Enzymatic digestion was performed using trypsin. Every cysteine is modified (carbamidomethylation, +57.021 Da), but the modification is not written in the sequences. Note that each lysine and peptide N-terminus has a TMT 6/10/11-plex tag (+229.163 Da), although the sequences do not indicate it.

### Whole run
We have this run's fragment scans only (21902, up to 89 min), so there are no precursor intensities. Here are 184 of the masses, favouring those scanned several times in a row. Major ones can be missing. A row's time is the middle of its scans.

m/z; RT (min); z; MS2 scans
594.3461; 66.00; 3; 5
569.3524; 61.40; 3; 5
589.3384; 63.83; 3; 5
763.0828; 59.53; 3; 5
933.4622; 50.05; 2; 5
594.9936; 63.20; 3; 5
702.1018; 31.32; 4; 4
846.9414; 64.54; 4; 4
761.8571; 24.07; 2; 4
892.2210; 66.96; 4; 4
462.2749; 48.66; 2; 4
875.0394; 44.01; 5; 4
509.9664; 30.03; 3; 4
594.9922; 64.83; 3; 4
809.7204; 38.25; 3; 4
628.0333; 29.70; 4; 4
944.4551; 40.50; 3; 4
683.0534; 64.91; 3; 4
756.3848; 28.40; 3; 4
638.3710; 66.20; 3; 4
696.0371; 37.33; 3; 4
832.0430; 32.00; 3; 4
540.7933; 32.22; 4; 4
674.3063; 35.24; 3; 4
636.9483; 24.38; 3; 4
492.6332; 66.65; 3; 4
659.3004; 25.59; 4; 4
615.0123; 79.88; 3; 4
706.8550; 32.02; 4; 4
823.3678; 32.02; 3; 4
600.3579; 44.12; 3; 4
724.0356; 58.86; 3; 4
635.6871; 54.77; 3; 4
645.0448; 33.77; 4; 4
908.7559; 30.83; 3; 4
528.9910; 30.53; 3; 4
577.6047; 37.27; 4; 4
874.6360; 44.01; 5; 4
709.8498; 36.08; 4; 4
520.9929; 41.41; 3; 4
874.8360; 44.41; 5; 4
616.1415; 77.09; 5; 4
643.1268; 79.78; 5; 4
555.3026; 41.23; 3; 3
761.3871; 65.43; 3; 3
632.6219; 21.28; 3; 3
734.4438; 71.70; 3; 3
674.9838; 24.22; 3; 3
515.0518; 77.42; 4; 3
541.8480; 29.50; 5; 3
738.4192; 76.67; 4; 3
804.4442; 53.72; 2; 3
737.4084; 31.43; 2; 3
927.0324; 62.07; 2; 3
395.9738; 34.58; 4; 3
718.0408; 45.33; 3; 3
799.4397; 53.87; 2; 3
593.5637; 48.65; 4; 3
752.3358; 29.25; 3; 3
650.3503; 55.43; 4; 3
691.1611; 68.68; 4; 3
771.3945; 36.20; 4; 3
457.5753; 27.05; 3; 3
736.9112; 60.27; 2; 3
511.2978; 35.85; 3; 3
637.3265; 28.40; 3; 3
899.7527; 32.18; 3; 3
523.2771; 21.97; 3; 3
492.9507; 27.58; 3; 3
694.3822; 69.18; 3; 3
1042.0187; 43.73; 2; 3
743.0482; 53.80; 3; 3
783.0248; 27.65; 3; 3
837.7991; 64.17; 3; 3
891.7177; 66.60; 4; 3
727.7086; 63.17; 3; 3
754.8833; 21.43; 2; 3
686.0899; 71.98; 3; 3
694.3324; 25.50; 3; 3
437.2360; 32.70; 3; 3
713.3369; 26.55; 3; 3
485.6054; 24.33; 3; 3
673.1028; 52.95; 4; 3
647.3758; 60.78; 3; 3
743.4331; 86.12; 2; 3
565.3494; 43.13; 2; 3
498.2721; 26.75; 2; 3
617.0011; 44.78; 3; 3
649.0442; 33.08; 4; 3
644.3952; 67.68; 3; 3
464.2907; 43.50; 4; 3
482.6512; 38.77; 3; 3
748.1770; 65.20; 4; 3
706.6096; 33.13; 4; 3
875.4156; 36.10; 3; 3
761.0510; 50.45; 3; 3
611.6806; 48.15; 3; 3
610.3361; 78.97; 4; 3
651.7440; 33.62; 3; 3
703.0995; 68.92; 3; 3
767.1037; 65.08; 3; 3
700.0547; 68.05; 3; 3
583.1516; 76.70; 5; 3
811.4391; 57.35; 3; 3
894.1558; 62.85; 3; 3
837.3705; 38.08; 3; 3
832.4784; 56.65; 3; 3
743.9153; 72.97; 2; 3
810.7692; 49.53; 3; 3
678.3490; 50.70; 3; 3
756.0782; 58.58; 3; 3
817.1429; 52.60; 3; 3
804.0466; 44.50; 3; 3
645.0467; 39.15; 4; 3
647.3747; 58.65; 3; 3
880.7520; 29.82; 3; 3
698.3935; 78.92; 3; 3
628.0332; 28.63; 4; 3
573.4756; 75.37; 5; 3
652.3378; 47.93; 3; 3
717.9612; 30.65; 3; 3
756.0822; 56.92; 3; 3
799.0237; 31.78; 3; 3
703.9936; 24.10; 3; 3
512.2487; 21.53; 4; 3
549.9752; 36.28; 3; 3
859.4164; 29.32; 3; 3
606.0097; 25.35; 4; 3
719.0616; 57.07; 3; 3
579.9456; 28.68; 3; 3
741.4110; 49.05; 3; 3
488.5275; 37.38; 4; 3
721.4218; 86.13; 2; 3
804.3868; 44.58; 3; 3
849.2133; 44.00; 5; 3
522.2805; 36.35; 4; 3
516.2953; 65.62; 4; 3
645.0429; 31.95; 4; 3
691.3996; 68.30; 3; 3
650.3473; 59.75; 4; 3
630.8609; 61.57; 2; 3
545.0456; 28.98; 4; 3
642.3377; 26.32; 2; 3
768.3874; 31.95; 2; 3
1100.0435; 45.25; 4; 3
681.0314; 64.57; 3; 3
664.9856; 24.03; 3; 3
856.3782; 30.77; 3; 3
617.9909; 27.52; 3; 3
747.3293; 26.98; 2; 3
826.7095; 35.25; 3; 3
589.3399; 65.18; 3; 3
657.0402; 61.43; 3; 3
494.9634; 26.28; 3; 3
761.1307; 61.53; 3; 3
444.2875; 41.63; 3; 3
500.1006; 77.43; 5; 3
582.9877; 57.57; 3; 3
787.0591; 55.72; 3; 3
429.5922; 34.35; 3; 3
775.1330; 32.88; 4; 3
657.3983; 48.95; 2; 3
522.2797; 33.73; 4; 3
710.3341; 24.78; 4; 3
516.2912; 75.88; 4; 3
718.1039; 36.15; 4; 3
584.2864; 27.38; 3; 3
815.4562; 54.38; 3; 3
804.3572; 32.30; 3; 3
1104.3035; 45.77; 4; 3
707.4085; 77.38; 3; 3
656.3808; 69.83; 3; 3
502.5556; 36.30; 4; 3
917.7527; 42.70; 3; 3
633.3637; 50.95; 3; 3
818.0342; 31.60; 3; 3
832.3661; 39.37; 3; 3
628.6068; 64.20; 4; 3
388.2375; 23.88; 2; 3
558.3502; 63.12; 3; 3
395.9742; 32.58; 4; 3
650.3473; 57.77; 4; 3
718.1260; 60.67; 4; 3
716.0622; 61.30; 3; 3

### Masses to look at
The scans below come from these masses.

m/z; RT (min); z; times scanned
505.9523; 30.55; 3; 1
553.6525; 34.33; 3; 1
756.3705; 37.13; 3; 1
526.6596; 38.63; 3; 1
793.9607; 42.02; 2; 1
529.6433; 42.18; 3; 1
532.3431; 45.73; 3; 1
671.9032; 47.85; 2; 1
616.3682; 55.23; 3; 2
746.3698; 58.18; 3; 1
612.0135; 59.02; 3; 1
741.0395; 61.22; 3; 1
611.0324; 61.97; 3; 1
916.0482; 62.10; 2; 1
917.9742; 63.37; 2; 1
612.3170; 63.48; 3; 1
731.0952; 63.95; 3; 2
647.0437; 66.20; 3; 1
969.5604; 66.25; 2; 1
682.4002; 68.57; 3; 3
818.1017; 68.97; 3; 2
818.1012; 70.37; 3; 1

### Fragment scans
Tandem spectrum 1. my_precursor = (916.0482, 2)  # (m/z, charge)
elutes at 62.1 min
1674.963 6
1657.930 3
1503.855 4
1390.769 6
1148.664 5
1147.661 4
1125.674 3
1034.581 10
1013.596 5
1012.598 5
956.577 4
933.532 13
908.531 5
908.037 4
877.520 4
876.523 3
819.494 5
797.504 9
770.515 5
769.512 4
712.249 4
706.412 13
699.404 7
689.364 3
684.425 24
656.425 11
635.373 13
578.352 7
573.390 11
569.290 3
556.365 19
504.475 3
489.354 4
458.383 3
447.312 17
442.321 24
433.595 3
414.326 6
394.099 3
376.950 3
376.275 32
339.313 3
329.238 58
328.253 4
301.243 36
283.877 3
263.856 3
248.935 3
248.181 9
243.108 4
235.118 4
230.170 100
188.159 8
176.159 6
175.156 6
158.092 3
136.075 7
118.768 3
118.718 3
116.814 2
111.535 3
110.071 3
Best match: VINQLTGGLAGMAK (confident, 99%)
Assignments:
cleaved tag	230.170
internal NQ	243.108
a1	301.243
b1	329.238
y1	376.275
a2	414.326
b2	442.321
y2	447.312
b3	556.365
y3	578.352
y4	635.373
a4	656.425
b4	684.425
y5	706.412
a5	769.512
b5	797.504
y6	819.494
y7	876.523
y7 iso1	877.520
y8	933.532
b8	1012.598
b8 iso1	1013.596
y9	1034.581
b9	1125.674
y10	1147.661
y10 iso1	1148.664

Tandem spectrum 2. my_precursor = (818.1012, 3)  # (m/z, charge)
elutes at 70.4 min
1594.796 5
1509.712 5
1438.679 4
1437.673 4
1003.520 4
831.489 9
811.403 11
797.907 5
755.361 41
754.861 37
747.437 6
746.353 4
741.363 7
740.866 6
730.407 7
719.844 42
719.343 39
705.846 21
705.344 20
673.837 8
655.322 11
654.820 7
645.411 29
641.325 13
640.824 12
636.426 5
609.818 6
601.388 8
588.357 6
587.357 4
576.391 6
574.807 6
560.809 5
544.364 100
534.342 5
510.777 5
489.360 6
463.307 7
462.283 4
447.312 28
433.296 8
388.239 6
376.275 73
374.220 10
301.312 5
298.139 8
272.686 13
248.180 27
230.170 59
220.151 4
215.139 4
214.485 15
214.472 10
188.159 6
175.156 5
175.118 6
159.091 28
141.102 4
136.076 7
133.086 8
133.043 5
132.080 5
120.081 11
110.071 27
Best match: FVRDICQCEALWTPAK (confident, 99%)
Assignments:
Imm-F	120.081
Imm-C(cam)	133.043
Imm-W	159.091
cleaved tag	230.170
y3++	272.686
b4++	374.220
y1	376.275
y2	447.312
b6++	510.777
y3	544.364
b7++	574.807
y4	645.411
b8++	654.820
b8++ iso1	655.322
b9++	719.343
b9++ iso1	719.844
b4-NH3	730.407
b10-NH3++	746.353
b4	747.437
b10++	754.861
b10++ iso1	755.361
b11++	811.403
y5	831.489
b6-NH3	1003.520
b9	1437.673
b9 iso1	1438.679

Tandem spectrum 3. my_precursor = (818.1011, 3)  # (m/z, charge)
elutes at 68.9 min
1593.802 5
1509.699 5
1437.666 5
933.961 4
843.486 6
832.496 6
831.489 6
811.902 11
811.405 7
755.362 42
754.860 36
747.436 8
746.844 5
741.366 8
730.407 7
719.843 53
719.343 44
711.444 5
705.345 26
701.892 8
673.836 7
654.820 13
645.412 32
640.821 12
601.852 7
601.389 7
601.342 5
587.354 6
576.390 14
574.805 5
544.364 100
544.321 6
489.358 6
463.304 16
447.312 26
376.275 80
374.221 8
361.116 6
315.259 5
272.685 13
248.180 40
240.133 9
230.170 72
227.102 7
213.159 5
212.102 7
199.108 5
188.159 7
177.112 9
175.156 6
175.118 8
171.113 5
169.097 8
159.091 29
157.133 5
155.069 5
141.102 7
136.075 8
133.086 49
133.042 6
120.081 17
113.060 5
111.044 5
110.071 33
The same precursor as scan 2. Recurring here: scan 2's b10++, b11++, y1, y2, y3, y3++, y4 and y5.
Best match: FVRDICQCEALWTPAK (confident, 99%)
Assignments:
Imm-F	120.081
Imm-C(cam)	133.042
internal PA-CO	141.102
Imm-W	159.091
internal PA	169.097
internal TP-CO	171.113
internal TP	199.108
cleaved tag	230.170
y3++	272.685
internal CEA	361.116
b4++	374.221
y1	376.275
y2	447.312
y3	544.364
b7++	574.805
y4	645.412
b8++	654.820
b9++	719.343
b9++ iso1	719.843
b4-NH3	730.407
b4	747.436
b10++	754.860
b10++ iso1	755.362
b11++	811.405
b11++ iso1	811.902
y5	831.489
y5 iso1	832.496
b5-NH3	843.486
b9	1437.666

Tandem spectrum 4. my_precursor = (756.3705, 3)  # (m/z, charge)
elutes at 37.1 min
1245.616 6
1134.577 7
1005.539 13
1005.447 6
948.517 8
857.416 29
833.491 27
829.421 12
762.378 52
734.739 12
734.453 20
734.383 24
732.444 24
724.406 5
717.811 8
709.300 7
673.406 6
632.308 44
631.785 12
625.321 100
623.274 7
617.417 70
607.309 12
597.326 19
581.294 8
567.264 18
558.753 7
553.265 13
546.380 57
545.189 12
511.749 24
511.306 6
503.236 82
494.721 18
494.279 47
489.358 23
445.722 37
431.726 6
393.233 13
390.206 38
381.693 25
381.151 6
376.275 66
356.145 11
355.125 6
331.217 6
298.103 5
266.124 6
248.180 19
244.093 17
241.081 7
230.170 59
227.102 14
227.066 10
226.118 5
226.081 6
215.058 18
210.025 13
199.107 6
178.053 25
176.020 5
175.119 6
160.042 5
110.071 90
Best match: YTMHQDQEGDTDAGLK (confident, 99%)
Assignments:
Imm-H	110.071
cleaved tag	230.170
internal QD	244.093
internal HQ	266.124
y1	376.275
internal HQD	381.151
b4++	381.693
b1	393.233
b5++	445.722
y2	489.358
b2	494.279
b6-NH3++	494.721
b6++	503.236
y3	546.380
b7-NH3++	558.753
b7++	567.264
a3	597.326
b3-H2O	607.309
y4	617.417
b8-NH3++	623.274
b3	625.321
b8++	631.785
b10-NH3++	709.300
b10++	717.811
y5	732.444
a4	734.383
b4	762.378
y6	833.491
y7	948.517
y8	1005.539
y9	1134.577
y10-NH3	1245.616

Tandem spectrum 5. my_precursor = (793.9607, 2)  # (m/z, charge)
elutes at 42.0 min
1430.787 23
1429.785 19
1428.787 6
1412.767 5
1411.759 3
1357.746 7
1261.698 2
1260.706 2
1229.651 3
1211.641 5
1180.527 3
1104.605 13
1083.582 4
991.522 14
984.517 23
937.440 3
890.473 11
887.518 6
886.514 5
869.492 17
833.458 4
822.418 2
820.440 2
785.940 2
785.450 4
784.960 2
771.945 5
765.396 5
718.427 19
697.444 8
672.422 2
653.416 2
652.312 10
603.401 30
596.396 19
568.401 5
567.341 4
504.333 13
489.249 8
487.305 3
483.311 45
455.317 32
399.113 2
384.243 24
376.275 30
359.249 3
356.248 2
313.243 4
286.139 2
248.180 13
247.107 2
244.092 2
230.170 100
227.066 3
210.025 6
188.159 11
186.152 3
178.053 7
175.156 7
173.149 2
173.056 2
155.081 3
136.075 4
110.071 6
Best match: PGVITGDDVQK (confident, 99%)
Assignments:
internal GD	173.056
cleaved tag	230.170
a2	356.248
y1-NH3	359.249
y1	376.275
b2	384.243
a3	455.317
b3	483.311
y2-NH3	487.305
y2	504.333
a4	568.401
b4	596.396
y3	603.401
b5	697.444
y4	718.427
p-H2O++	784.960
p-NH3++	785.450
y5	833.458
b7	869.492
y6	890.473
b8	984.517
y7	991.522
b9	1083.582
y8	1104.605
b10	1211.641
y10	1260.706
y10 iso1	1261.698

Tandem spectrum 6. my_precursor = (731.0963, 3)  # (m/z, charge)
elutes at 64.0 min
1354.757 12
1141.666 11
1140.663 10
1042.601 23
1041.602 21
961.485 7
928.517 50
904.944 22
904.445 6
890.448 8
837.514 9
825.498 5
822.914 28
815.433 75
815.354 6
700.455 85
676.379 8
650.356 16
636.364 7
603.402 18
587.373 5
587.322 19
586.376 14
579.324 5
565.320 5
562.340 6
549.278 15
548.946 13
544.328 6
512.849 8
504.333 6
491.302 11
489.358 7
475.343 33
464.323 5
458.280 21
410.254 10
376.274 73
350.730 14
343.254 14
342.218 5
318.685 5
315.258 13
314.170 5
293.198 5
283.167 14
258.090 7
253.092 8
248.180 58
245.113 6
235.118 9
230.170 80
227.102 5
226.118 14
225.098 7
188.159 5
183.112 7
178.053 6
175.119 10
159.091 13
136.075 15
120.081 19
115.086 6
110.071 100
Best match: LDELDLIVVDHPQVK (confident, 99%)
Assignments:
Imm-H	110.071
internal DH-CO	225.098
internal PQ	226.118
cleaved tag	230.170
internal HP	235.118
internal DH	253.092
internal VVD	314.170
a1	315.258
y4-NH3++	342.218
b1	343.254
y4++	350.730
y1	376.274
b2	458.280
y2	475.343
y3-NH3	586.376
b3	587.322
y3	603.402
y4	700.455
b5	815.433
y5	837.514
b6	928.517
b7	1041.602
b7 iso1	1042.601
b8	1140.663
b8 iso1	1141.666
b10	1354.757

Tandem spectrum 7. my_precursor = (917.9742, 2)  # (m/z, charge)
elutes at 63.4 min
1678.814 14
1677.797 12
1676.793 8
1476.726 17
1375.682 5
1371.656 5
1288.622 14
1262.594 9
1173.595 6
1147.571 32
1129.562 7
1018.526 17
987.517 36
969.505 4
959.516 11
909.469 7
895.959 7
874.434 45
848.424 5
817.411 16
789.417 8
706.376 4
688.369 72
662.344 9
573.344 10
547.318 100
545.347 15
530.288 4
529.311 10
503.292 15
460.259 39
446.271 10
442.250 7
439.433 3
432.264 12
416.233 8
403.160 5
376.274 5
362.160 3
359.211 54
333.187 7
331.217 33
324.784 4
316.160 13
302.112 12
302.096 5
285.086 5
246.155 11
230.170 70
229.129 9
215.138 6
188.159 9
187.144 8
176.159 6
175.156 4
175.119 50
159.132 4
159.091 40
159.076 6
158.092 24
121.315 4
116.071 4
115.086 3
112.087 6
Best match: ETIDEGLWDTLSAR (confident, 99%)
Assignments:
Imm-R-NH3	112.087
y1-NH3	158.092
internal SA	159.076
Imm-W	159.091
y1	175.119
internal TI-CO	187.144
internal TI	215.138
y2-NH3	229.129
cleaved tag	230.170
y2	246.155
internal DEG	302.096
internal WD	302.112
y3-NH3	316.160
a1	331.217
y3	333.187
b1	359.211
internal WDT	403.160
a2	432.264
b2-H2O	442.250
y4	446.271
b2	460.259
y5-H2O	529.311
y5-NH3	530.288
a3	545.347
y5	547.318
b3	573.344
y6	662.344
b4	688.369
a5	789.417
b5	817.411
y7	848.424
b6	874.434
a7	959.516
b7-H2O	969.505
b7	987.517
y9	1018.526
y10-H2O	1129.562
y10	1147.571
b8	1173.595
y11	1262.594
b9	1288.622
b10-H2O	1371.656
y12	1375.682
y13	1476.726

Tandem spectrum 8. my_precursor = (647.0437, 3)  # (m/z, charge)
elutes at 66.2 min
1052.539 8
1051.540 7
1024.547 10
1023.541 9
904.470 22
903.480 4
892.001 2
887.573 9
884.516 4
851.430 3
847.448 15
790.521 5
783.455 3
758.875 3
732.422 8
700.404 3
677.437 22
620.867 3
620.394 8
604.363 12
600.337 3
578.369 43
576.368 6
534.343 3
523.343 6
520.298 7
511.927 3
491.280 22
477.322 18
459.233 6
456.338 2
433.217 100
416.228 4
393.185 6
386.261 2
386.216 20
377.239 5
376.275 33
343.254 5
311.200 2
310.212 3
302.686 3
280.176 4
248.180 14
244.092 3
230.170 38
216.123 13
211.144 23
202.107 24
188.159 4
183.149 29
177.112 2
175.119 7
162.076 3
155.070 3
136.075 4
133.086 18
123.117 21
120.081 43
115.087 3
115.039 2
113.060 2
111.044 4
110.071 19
Best match: FNLQDGFPLVTTK selected as M+1 (confident, 99%)
Assignments:
Imm-F	120.081
cleaved tag	230.170
internal PLV	310.212
y1	376.275
b1	377.239
y2	477.322
b2	491.280
a3	576.368
y3	578.369
b3	604.363
y4	677.437
b4	732.422
y5	790.521
b5	847.448
y6	887.573
b6	904.470
a7	1023.541
a7 iso1	1024.547
b7	1051.540
b7 iso1	1052.539

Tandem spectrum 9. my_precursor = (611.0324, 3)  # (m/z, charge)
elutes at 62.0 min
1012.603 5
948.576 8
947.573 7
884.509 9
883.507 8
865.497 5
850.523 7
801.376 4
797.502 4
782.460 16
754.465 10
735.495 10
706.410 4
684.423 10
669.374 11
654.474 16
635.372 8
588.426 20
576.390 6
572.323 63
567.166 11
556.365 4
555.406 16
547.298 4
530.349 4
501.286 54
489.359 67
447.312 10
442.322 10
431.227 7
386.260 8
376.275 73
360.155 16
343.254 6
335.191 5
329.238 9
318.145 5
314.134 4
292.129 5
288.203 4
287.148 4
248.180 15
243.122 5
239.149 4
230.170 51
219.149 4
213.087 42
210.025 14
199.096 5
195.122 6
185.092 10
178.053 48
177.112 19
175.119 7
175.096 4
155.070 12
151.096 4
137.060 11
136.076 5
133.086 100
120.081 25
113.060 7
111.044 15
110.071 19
Same neutral mass as scan 1, in a different charge state and at about the same time. Recurring here: scan 1's b3, b4, b5, b8, y1, y2, y4 and y5.
Best match: VINQLTGGLAGMAK (probable, 90%)
Assignments:
cleaved tag	230.170
b1	329.238
y1	376.275
b2	442.322
y2	447.312
b3	556.365
y4	635.372
b4	684.423
y5	706.410
b5	797.502
b8	1012.603
Likely also present: VGDAPITPDFVLK (3+), giving b2 386.260, y2 489.359, b3 501.286, b4 572.323, y3 588.426, b5 669.374, y4 735.495, b6 782.460, y5 850.523, b7 883.507, y6 947.573

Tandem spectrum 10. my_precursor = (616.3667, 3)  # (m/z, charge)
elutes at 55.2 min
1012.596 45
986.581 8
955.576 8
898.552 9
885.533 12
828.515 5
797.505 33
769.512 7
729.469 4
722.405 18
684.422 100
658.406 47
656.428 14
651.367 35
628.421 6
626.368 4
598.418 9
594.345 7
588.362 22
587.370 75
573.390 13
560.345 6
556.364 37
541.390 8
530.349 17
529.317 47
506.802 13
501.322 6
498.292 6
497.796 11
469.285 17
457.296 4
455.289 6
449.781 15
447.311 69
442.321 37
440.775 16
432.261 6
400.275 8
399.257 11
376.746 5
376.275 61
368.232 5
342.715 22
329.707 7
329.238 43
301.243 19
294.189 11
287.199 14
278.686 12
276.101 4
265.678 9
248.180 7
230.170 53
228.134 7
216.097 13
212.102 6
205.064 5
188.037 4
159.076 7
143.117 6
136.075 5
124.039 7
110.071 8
Against scan 1, the neutral mass is about 16.00 Da heavier. Recurring here: scan 1's b1, b2, b3, b4, b5, b8, y1 and y2. Shifted by that mass: that scan's y3 to 594.345, y4 to 651.367, y5 to 722.405.
Best match: VINQLTGGLAGM[Oxidation]AK (confident, 99%)
Assignments:
internal TG	159.076
internal GM[Oxidation]	205.064
internal TGG	216.097
internal IN	228.134
cleaved tag	230.170
internal AGM[Oxidation]	276.101
a1	301.243
b1	329.238
y1	376.275
b2	442.321
y2	447.311
y3-CH4SO	530.349
b3	556.364
y4-CH4SO	587.370
y3	594.345
y4	651.367
a4	656.428
y5-CH4SO	658.406
b4	684.422
y5	722.405
a5	769.512
b5	797.505
y7-CH4SO	828.515
y8-CH4SO	885.533
b6	898.552
b7	955.576
y9-CH4SO	986.581
b8	1012.596

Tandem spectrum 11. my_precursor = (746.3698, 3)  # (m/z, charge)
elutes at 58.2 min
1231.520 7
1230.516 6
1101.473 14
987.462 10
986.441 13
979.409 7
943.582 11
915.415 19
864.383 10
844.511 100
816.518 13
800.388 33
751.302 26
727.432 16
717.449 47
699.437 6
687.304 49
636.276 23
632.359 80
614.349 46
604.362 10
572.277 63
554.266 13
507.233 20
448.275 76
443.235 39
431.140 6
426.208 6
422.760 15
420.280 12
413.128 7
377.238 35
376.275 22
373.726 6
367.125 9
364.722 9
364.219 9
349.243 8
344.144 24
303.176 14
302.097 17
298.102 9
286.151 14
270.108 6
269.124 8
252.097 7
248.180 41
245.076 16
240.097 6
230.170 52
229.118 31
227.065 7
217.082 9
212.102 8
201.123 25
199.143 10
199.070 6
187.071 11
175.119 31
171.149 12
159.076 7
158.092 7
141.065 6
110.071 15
Best match: FAPSLVVEDADIDEGM[Oxidation]QR (confident, 99%)
Assignments:
y1-NH3	158.092
internal DA-CO	159.076
internal VV-CO	171.149
y1	175.119
internal DA	187.071
internal VV	199.143
internal SL	201.123
internal ED-CO	217.082
internal ED-H2O	227.065
internal VE	229.118
cleaved tag	230.170
internal ED	245.076
y2-NH3	286.151
internal DAD	302.097
y2	303.176
internal VED	344.144
a1	349.243
b1	377.238
a2	420.280
internal EDAD	431.140
y4-CH4SO	443.235
b2	448.275
y4	507.233
y5-CH4SO	572.277
a4	604.362
b4-H2O	614.349
b4	632.359
y5	636.276
y6-CH4SO	687.304
b5-H2O	727.432
y6	751.302
y7-CH4SO	800.388
a6	816.518
b6	844.511
y7	864.383
y8-CH4SO	915.415
b7	943.582
y8	979.409
y10-CH4SO	1101.473
y11-CH4SO	1230.516
y11-CH4SO iso1	1231.520

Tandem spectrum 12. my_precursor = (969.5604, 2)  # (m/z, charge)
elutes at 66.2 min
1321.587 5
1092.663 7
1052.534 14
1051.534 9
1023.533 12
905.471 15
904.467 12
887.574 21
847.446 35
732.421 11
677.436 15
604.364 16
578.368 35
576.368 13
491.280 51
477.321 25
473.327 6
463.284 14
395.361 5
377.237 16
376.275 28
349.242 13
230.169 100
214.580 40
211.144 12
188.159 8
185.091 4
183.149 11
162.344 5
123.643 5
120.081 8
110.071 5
Best match: FNLQDGFPLVTTK (confident, 99%)
Assignments:
Imm-F	120.081
internal PL-CO	183.149
internal PL	211.144
cleaved tag	230.169
a1	349.242
y1	376.275
b1	377.237
a2	463.284
y2	477.321
b2	491.280
a3	576.368
y3	578.368
b3	604.364
y4	677.436
b4	732.421
b5	847.446
y6	887.574
b6	904.467
b7	1051.534

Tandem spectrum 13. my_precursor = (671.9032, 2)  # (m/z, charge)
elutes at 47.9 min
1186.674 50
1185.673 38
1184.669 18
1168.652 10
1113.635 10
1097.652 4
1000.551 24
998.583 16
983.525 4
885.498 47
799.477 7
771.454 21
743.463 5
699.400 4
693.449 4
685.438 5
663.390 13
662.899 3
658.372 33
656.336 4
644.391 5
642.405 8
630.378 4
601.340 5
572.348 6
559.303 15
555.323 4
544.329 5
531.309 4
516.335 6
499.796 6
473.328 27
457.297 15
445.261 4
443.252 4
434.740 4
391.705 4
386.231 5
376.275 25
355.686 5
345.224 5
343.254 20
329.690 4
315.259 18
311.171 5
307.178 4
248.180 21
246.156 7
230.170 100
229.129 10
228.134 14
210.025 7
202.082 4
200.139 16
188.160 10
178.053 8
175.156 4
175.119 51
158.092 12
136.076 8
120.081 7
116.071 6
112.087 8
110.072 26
Best match: LNSNLNLVAR (confident, 99%)
Assignments:
Imm-R-NH3	112.087
y1-NH3	158.092
y1	175.119
y2-NH3	229.129
cleaved tag	230.170
y2	246.156
a1	315.259
b1	343.254
y3	345.224
b2	457.297
a3	516.335
b3	544.329
y5-NH3	555.323
y5	572.348
a4	630.378
b4	658.372
p-H2O++	662.899
p-NH3++	663.390
y6	685.438
a5	743.463
b5	771.454
y7	799.477
b6	885.498
y9-NH3	983.525
b7	998.583
y9	1000.551
b8	1097.652

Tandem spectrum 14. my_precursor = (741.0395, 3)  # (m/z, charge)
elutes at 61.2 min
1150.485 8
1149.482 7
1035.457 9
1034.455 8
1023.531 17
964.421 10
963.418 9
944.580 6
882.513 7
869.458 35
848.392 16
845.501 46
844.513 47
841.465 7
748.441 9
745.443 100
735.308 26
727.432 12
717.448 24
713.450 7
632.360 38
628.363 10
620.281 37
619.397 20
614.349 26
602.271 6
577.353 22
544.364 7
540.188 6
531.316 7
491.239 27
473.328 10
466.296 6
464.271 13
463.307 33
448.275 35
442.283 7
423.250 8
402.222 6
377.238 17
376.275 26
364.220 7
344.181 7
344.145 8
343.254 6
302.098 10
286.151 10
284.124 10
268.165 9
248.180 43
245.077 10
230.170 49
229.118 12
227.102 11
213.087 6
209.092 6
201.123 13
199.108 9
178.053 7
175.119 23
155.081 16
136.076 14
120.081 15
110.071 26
Against scan 11, the neutral mass is about 15.99 Da lighter. Recurring here: that scan's b1, b2, b4, b6 and y1. Moved by the same mass: that scan's y4 to 491.239, y5 to 620.281, y6 to 735.308, y7 to 848.392, y8 to 963.418.
Best match: FAPSLVVEDADIDEGMQR (confident, 99%)
Assignments:
Imm-F	120.081
y1	175.119
internal SL	201.123
internal VE	229.118
cleaved tag	230.170
internal ED	245.077
y2-NH3	286.151
internal DAD	302.098
internal VED	344.145
b1	377.238
b2	448.275
y4	491.239
y5-H2O	602.271
b4-H2O	614.349
y5	620.281
b4	632.360
a5	717.448
b5-H2O	727.432
y6	735.308
b5	745.443
b6	844.513
y7	848.392
y8	963.418
y8 iso1	964.421
y9	1034.455
y9 iso1	1035.457
y10	1149.482
y10 iso1	1150.485

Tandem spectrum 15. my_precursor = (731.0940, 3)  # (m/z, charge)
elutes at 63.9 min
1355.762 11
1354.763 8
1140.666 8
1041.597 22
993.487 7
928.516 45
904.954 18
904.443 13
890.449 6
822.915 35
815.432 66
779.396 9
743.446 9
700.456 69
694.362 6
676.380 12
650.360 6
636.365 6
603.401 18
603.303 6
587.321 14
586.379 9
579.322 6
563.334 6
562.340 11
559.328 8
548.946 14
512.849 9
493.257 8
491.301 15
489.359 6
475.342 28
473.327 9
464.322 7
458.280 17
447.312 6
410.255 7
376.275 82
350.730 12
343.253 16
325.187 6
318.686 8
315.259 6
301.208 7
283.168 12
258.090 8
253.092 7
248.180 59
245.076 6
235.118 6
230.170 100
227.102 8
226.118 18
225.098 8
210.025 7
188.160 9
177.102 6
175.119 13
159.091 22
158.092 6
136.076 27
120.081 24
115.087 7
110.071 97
The same precursor as scan 6 and at about the same time. Recurring here: scan 6's b7, b8, b10, y1, y2, y3, y4 and y4++.
Best match: LDELDLIVVDHPQVK (confident, 99%)
Assignments:
Imm-H	110.071
internal DH-CO	225.098
internal PQ	226.118
cleaved tag	230.170
internal HP	235.118
internal DE	245.076
internal DH	253.092
a1	315.259
internal PQV	325.187
b1	343.253
y4++	350.730
y1	376.275
b2	458.280
y2	475.342
a3	559.328
y3-NH3	586.379
b3	587.321
y3	603.401
y4	700.456
b5	815.432
b6	928.516
b7	1041.597
b8	1140.666
b10	1354.763
b10 iso1	1355.762

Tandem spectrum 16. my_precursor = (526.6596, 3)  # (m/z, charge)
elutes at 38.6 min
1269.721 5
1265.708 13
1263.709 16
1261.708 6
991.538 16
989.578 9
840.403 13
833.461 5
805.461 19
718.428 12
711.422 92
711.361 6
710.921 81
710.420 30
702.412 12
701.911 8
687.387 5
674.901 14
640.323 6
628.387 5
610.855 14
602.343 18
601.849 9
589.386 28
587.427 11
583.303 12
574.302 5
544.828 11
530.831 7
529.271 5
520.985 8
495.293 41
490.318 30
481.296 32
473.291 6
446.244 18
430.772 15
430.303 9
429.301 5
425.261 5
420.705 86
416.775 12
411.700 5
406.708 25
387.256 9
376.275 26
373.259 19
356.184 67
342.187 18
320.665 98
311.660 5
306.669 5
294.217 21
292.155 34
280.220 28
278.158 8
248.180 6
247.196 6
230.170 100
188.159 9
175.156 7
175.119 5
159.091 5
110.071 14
Best match: KSWLDNK (probable, 85%); KWSLDNK (unlikely, 5%)
The peaks leave doubt about the order of one residue pair.
Assignments (first sequence):
Imm-W	159.091
cleaved tag	230.170
b1++	294.217
y1	376.275
b3++	430.772
y2-NH3	473.291
y2	490.318
p-NH3+++	520.985
b5++	544.828
b1	587.427
b6++	601.849
y4	718.428
y6	991.538

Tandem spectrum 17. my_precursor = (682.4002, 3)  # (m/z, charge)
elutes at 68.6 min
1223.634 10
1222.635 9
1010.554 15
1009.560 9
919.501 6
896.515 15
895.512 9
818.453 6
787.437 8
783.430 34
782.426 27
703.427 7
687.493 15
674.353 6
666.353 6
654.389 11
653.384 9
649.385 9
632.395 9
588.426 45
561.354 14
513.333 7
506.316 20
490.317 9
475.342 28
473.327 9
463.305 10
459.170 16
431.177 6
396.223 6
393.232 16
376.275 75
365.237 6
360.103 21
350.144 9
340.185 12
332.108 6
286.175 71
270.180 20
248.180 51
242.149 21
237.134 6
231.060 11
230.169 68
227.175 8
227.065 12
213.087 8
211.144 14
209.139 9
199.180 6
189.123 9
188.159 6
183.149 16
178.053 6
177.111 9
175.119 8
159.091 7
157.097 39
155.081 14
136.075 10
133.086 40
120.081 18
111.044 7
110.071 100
Best match: YIFELNPDHVLVK (confident, 99%)
Assignments:
Imm-H	110.071
Imm-F	120.081
Imm-Y	136.075
cleaved tag	230.169
internal PDH	350.144
a1	365.237
y1	376.275
b1	393.232
y2	475.342
b2	506.316
y3	588.426
b3	653.384
y4	687.493
b4	782.426
b5	895.512
b6	1009.560

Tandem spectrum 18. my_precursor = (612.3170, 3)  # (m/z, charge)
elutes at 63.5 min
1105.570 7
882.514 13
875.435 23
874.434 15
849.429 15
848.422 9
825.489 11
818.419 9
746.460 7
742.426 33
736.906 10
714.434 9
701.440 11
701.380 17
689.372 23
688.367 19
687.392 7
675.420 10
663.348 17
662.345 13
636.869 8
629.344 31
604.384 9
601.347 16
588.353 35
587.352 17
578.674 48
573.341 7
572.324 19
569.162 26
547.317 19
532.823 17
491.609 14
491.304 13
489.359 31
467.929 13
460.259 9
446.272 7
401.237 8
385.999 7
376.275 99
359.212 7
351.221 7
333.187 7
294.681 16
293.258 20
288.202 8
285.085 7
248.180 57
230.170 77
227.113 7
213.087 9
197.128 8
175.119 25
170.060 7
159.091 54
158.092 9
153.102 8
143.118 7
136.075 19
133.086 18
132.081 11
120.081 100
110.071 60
The same neutral mass as scan 7, in a different charge state and at about the same time. Shared peaks include scan 7's b4, b6, y1, y3, y4, y5, y6 and y7.
Best match: ETIDEGLWDTLSAR (confident, 99%)
Assignments:
y1-NH3	158.092
Imm-W	159.091
y1	175.119
cleaved tag	230.170
y3	333.187
b1	359.212
y4	446.272
b2	460.259
y5	547.317
b3	573.341
y6	662.345
b4	688.367
y7	848.422
b6	874.434

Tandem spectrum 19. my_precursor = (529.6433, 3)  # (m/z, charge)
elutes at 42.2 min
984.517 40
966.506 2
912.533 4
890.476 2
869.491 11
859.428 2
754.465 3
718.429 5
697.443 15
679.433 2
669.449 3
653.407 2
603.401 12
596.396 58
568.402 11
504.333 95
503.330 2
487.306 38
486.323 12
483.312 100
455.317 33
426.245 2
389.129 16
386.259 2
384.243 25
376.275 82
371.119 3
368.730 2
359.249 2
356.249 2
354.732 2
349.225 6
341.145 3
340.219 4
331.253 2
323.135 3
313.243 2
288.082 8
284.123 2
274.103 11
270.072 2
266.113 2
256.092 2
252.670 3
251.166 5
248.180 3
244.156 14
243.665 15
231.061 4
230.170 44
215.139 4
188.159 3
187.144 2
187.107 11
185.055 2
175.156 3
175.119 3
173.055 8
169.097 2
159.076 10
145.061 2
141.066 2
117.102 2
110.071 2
Same neutral mass as scan 5, in a different charge state and at about the same time. Recurring here: scan 5's b5, b7, b8, y1, y2, y3, y4 and y6.
Best match: PGVITGDDVQK (confident, 99%)
Assignments:
internal TG-H2O	141.066
internal GD-CO	145.061
internal TG	159.076
internal GD	173.055
internal IT-CO	187.144
internal IT	215.139
cleaved tag	230.170
internal DD	231.061
y2-NH3++	244.156
y2++	252.670
internal TGD-H2O	256.092
internal TGD	274.103
internal GDD	288.082
a2	356.249
y1-NH3	359.249
y1	376.275
b2	384.243
internal TGDD	389.129
a3	455.317
b3	483.312
y2-H2O	486.323
y2-NH3	487.306
y2	504.333
a4	568.402
b4	596.396
y3	603.401
a5	669.449
b5-H2O	679.433
b5	697.443
y4	718.429
b6	754.465
b7	869.491
y6	890.476
b8-H2O	966.506
b8	984.517

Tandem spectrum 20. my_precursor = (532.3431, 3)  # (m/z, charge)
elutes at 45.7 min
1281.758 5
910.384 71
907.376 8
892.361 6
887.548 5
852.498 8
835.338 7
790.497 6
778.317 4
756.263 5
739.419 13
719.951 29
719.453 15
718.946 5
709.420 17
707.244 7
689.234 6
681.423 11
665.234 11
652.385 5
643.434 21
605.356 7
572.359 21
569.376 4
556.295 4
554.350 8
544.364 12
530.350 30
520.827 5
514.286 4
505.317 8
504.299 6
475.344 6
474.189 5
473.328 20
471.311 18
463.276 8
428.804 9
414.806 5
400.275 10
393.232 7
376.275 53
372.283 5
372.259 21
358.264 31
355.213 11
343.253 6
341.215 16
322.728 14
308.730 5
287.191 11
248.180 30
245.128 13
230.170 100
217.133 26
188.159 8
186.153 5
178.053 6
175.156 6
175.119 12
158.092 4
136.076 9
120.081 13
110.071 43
Best match: KGVISFEK (confident, 99%)
Assignments:
Imm-F	120.081
cleaved tag	230.170
b2++	322.728
y1-H2O	358.264
b3++	372.259
y1	376.275
b4++	428.804
y2	505.317
y3	652.385
y4	739.419
y5	852.498

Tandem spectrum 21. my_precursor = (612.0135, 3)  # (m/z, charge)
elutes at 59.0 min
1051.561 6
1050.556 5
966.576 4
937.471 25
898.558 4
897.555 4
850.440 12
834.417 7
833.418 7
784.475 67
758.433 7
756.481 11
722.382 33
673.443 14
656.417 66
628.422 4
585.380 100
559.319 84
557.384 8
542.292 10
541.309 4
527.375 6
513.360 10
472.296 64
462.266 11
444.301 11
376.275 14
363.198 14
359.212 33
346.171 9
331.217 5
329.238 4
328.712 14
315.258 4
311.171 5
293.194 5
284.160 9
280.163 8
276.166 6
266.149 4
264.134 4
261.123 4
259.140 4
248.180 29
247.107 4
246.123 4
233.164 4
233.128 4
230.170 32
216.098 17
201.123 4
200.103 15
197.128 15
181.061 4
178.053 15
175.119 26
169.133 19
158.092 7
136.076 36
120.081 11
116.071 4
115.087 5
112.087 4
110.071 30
Best match: EILAQLSQYPVSTR (confident, 99%)
Assignments:
Imm-R-NH3	112.087
Imm-Y	136.076
y1-NH3	158.092
internal PV-CO	169.133
y1	175.119
internal PV	197.128
internal AQ	200.103
internal LS	201.123
internal SQ	216.098
cleaved tag	230.170
internal YP-CO	233.128
y2-NH3	259.140
internal YP	261.123
internal PVS-H2O	266.149
y2	276.166
y5++	280.163
internal PVS	284.160
a1	331.217
y3-NH3	346.171
b1	359.212
y3	363.198
a2	444.301
y4	462.266
b2	472.296
y5-H2O	541.309
y5-NH3	542.292
a3	557.384
y5	559.319
b3	585.380
a4	628.422
b4	656.417
y6	722.382
a5	756.481
b5	784.475
y7-NH3	833.418
y7-NH3 iso1	834.417
y7	850.440
b6	897.555
b6 iso1	898.558
y8	937.471
b7-H2O	966.576
y9	1050.556
y9 iso1	1051.561

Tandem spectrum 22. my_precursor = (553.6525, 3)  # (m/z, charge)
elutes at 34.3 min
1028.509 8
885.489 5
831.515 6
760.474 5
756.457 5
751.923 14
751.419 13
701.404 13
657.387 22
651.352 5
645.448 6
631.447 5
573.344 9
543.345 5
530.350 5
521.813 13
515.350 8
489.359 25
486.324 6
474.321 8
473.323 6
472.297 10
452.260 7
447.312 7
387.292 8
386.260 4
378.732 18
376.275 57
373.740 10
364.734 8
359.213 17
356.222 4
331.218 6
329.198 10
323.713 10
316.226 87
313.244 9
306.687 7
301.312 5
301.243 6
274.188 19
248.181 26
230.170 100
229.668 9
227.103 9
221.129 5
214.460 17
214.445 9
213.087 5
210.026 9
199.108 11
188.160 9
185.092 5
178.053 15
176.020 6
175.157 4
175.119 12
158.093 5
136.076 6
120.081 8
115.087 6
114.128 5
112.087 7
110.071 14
Best match: ELTQPDDVRK (confident, 99%)
Assignments:
Imm-R-NH3	112.087
cleaved tag	230.170
y3++	316.226
a1	331.218
b1	359.213
y4-H2O++	364.734
y4++	373.740
y1	376.275
b2	472.297
y2-NH3	515.350
b3	573.344
y3	631.447
b4	701.404
b7	1028.509

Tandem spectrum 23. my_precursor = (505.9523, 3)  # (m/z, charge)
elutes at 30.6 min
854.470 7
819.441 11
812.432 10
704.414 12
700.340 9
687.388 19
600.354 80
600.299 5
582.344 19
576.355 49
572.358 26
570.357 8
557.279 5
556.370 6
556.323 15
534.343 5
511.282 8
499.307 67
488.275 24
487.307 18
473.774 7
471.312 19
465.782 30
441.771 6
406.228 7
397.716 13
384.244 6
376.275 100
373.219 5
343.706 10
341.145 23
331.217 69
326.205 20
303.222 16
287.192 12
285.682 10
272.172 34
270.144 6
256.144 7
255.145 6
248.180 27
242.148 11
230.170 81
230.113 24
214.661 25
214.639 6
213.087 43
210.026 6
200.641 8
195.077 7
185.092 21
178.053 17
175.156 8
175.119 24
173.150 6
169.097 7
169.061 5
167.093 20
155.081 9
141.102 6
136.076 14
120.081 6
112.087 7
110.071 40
Best match: TPATPDQAEK (confident, 99%)
Assignments:
internal PA-CO	141.102
internal PA	169.097
internal PD-CO	185.092
internal PD	213.087
cleaved tag	230.170
internal PAT	270.144
a1	303.222
b1	331.217
internal PDQ	341.145
y4-H2O++	343.706
y1	376.275
a3	471.312
y2-H2O	487.307
b3	499.307
a4	572.358
y3	576.355
b4-H2O	582.344
b4	600.354
y4-NH3	687.388
y4	704.414
b6	812.432
y5	819.441

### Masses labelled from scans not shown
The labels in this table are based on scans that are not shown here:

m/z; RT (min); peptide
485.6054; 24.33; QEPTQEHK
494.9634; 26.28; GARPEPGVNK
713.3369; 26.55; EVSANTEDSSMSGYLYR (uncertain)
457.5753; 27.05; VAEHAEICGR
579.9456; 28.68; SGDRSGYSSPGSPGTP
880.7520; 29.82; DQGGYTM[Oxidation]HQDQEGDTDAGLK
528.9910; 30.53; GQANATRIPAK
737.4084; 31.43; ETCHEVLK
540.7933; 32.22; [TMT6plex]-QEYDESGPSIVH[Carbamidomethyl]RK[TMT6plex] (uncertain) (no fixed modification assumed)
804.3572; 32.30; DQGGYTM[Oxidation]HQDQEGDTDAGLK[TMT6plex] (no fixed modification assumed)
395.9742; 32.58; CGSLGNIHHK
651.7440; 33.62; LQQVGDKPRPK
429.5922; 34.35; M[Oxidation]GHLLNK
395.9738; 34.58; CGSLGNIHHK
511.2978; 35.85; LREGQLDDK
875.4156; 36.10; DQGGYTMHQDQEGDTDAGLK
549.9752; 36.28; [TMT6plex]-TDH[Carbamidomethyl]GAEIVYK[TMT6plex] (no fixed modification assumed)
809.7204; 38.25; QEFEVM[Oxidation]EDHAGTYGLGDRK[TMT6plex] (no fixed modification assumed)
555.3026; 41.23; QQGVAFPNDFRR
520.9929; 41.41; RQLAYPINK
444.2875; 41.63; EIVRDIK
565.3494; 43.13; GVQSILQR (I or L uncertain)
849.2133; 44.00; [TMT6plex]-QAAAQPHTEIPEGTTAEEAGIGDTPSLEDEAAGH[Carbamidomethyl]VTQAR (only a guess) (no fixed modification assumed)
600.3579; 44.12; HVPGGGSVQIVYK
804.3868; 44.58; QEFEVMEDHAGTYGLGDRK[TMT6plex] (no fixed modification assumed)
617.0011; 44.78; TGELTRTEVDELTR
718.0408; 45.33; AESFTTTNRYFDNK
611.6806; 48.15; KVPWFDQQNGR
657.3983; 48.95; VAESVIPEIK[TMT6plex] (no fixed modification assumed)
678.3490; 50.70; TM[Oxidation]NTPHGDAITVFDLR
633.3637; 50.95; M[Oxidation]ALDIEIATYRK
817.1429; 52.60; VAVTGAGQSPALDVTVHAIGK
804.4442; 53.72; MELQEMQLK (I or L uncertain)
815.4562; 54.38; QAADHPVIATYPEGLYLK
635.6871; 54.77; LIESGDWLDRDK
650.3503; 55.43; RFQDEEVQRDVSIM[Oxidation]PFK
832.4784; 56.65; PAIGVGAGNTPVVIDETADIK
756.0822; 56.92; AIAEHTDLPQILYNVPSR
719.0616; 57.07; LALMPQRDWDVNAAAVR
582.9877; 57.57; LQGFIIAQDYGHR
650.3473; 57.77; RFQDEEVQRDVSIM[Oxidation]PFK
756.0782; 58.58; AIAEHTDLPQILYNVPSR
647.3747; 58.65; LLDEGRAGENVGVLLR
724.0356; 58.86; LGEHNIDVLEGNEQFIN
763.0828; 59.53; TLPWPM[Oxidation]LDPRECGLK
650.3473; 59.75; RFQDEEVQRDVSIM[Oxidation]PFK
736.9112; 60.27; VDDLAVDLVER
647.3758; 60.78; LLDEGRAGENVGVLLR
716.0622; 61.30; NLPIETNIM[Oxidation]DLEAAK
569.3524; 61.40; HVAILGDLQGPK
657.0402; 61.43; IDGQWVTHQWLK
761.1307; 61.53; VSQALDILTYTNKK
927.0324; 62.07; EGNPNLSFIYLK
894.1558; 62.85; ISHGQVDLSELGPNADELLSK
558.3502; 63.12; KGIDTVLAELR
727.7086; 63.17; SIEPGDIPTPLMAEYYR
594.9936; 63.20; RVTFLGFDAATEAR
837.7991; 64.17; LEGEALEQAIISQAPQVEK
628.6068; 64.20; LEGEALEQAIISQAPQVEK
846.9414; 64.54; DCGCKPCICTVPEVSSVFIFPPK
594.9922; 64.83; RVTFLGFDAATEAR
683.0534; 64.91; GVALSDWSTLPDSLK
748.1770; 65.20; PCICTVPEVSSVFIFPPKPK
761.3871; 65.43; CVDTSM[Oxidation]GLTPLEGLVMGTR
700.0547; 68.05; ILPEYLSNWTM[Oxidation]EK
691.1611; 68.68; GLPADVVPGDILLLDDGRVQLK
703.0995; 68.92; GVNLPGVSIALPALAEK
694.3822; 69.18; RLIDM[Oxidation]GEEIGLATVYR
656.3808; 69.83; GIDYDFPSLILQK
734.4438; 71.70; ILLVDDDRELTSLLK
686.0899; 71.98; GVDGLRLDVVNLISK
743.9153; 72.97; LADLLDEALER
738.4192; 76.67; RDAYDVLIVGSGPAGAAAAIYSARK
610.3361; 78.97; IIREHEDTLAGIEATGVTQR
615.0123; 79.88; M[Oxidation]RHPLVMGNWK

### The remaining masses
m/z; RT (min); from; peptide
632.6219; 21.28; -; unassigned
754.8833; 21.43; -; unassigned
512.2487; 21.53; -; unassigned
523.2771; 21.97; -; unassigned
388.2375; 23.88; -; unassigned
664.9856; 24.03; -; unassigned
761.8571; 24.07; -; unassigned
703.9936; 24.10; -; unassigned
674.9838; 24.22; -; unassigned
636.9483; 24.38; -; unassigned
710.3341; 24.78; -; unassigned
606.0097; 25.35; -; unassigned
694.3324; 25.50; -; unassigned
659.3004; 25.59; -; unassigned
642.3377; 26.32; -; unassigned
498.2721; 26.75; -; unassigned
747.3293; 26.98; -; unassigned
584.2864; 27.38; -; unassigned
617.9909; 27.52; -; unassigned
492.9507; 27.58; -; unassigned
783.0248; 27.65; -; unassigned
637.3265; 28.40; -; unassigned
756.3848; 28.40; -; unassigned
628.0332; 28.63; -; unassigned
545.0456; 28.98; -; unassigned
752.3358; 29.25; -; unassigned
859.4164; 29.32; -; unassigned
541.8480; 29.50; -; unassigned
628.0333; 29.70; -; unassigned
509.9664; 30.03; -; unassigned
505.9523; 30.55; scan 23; TPATPDQAEK
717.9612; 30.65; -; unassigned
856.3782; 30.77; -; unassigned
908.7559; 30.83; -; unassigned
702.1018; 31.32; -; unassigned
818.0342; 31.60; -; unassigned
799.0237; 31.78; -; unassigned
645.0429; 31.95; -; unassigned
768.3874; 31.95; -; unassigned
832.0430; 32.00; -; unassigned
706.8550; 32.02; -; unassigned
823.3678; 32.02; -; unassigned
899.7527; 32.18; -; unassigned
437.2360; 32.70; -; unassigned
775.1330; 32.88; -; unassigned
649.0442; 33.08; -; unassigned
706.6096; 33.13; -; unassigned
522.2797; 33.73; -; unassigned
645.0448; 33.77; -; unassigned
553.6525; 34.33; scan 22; ELTQPDDVRK
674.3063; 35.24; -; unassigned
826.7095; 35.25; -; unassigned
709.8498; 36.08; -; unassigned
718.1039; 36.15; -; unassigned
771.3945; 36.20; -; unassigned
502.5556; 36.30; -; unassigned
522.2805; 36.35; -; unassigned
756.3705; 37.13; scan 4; YTMHQDQEGDTDAGLK
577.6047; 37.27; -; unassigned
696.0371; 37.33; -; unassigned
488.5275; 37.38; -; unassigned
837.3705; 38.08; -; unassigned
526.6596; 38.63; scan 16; KSWLDNK
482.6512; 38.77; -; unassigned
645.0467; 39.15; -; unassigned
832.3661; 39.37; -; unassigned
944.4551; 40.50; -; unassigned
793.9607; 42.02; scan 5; PGVITGDDVQK
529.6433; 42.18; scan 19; PGVITGDDVQK
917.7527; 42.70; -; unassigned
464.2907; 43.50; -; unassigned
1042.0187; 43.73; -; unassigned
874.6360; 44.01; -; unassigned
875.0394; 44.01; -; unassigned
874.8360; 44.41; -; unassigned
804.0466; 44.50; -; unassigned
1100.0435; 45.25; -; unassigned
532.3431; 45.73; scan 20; KGVISFEK
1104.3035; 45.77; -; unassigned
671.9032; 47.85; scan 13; LNSNLNLVAR
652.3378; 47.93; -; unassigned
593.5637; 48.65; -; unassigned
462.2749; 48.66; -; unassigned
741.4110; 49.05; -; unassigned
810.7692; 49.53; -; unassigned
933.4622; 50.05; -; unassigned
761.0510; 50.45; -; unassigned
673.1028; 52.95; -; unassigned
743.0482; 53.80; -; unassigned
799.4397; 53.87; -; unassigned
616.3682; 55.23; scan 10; VINQLTGGLAGM[Oxidation]AK
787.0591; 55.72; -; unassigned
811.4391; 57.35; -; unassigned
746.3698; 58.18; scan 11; FAPSLVVEDADIDEGM[Oxidation]QR
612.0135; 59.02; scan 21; EILAQLSQYPVSTR
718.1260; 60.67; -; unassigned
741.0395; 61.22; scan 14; FAPSLVVEDADIDEGMQR
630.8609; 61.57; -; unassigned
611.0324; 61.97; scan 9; VINQLTGGLAGMAK
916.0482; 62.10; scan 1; VINQLTGGLAGMAK
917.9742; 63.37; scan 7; ETIDEGLWDTLSAR
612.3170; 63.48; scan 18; ETIDEGLWDTLSAR
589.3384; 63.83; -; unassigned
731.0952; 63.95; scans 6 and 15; LDELDLIVVDHPQVK
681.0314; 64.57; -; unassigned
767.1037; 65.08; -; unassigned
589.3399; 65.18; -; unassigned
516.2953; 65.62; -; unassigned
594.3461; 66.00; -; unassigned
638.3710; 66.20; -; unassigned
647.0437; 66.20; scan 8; FNLQDGFPLVTTK selected as M+1
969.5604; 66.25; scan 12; FNLQDGFPLVTTK
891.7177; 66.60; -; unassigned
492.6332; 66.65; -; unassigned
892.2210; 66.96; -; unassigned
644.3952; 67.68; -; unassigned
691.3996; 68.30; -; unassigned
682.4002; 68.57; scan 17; YIFELNPDHVLVK
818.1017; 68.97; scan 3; FVRDICQCEALWTPAK
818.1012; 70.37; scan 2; FVRDICQCEALWTPAK
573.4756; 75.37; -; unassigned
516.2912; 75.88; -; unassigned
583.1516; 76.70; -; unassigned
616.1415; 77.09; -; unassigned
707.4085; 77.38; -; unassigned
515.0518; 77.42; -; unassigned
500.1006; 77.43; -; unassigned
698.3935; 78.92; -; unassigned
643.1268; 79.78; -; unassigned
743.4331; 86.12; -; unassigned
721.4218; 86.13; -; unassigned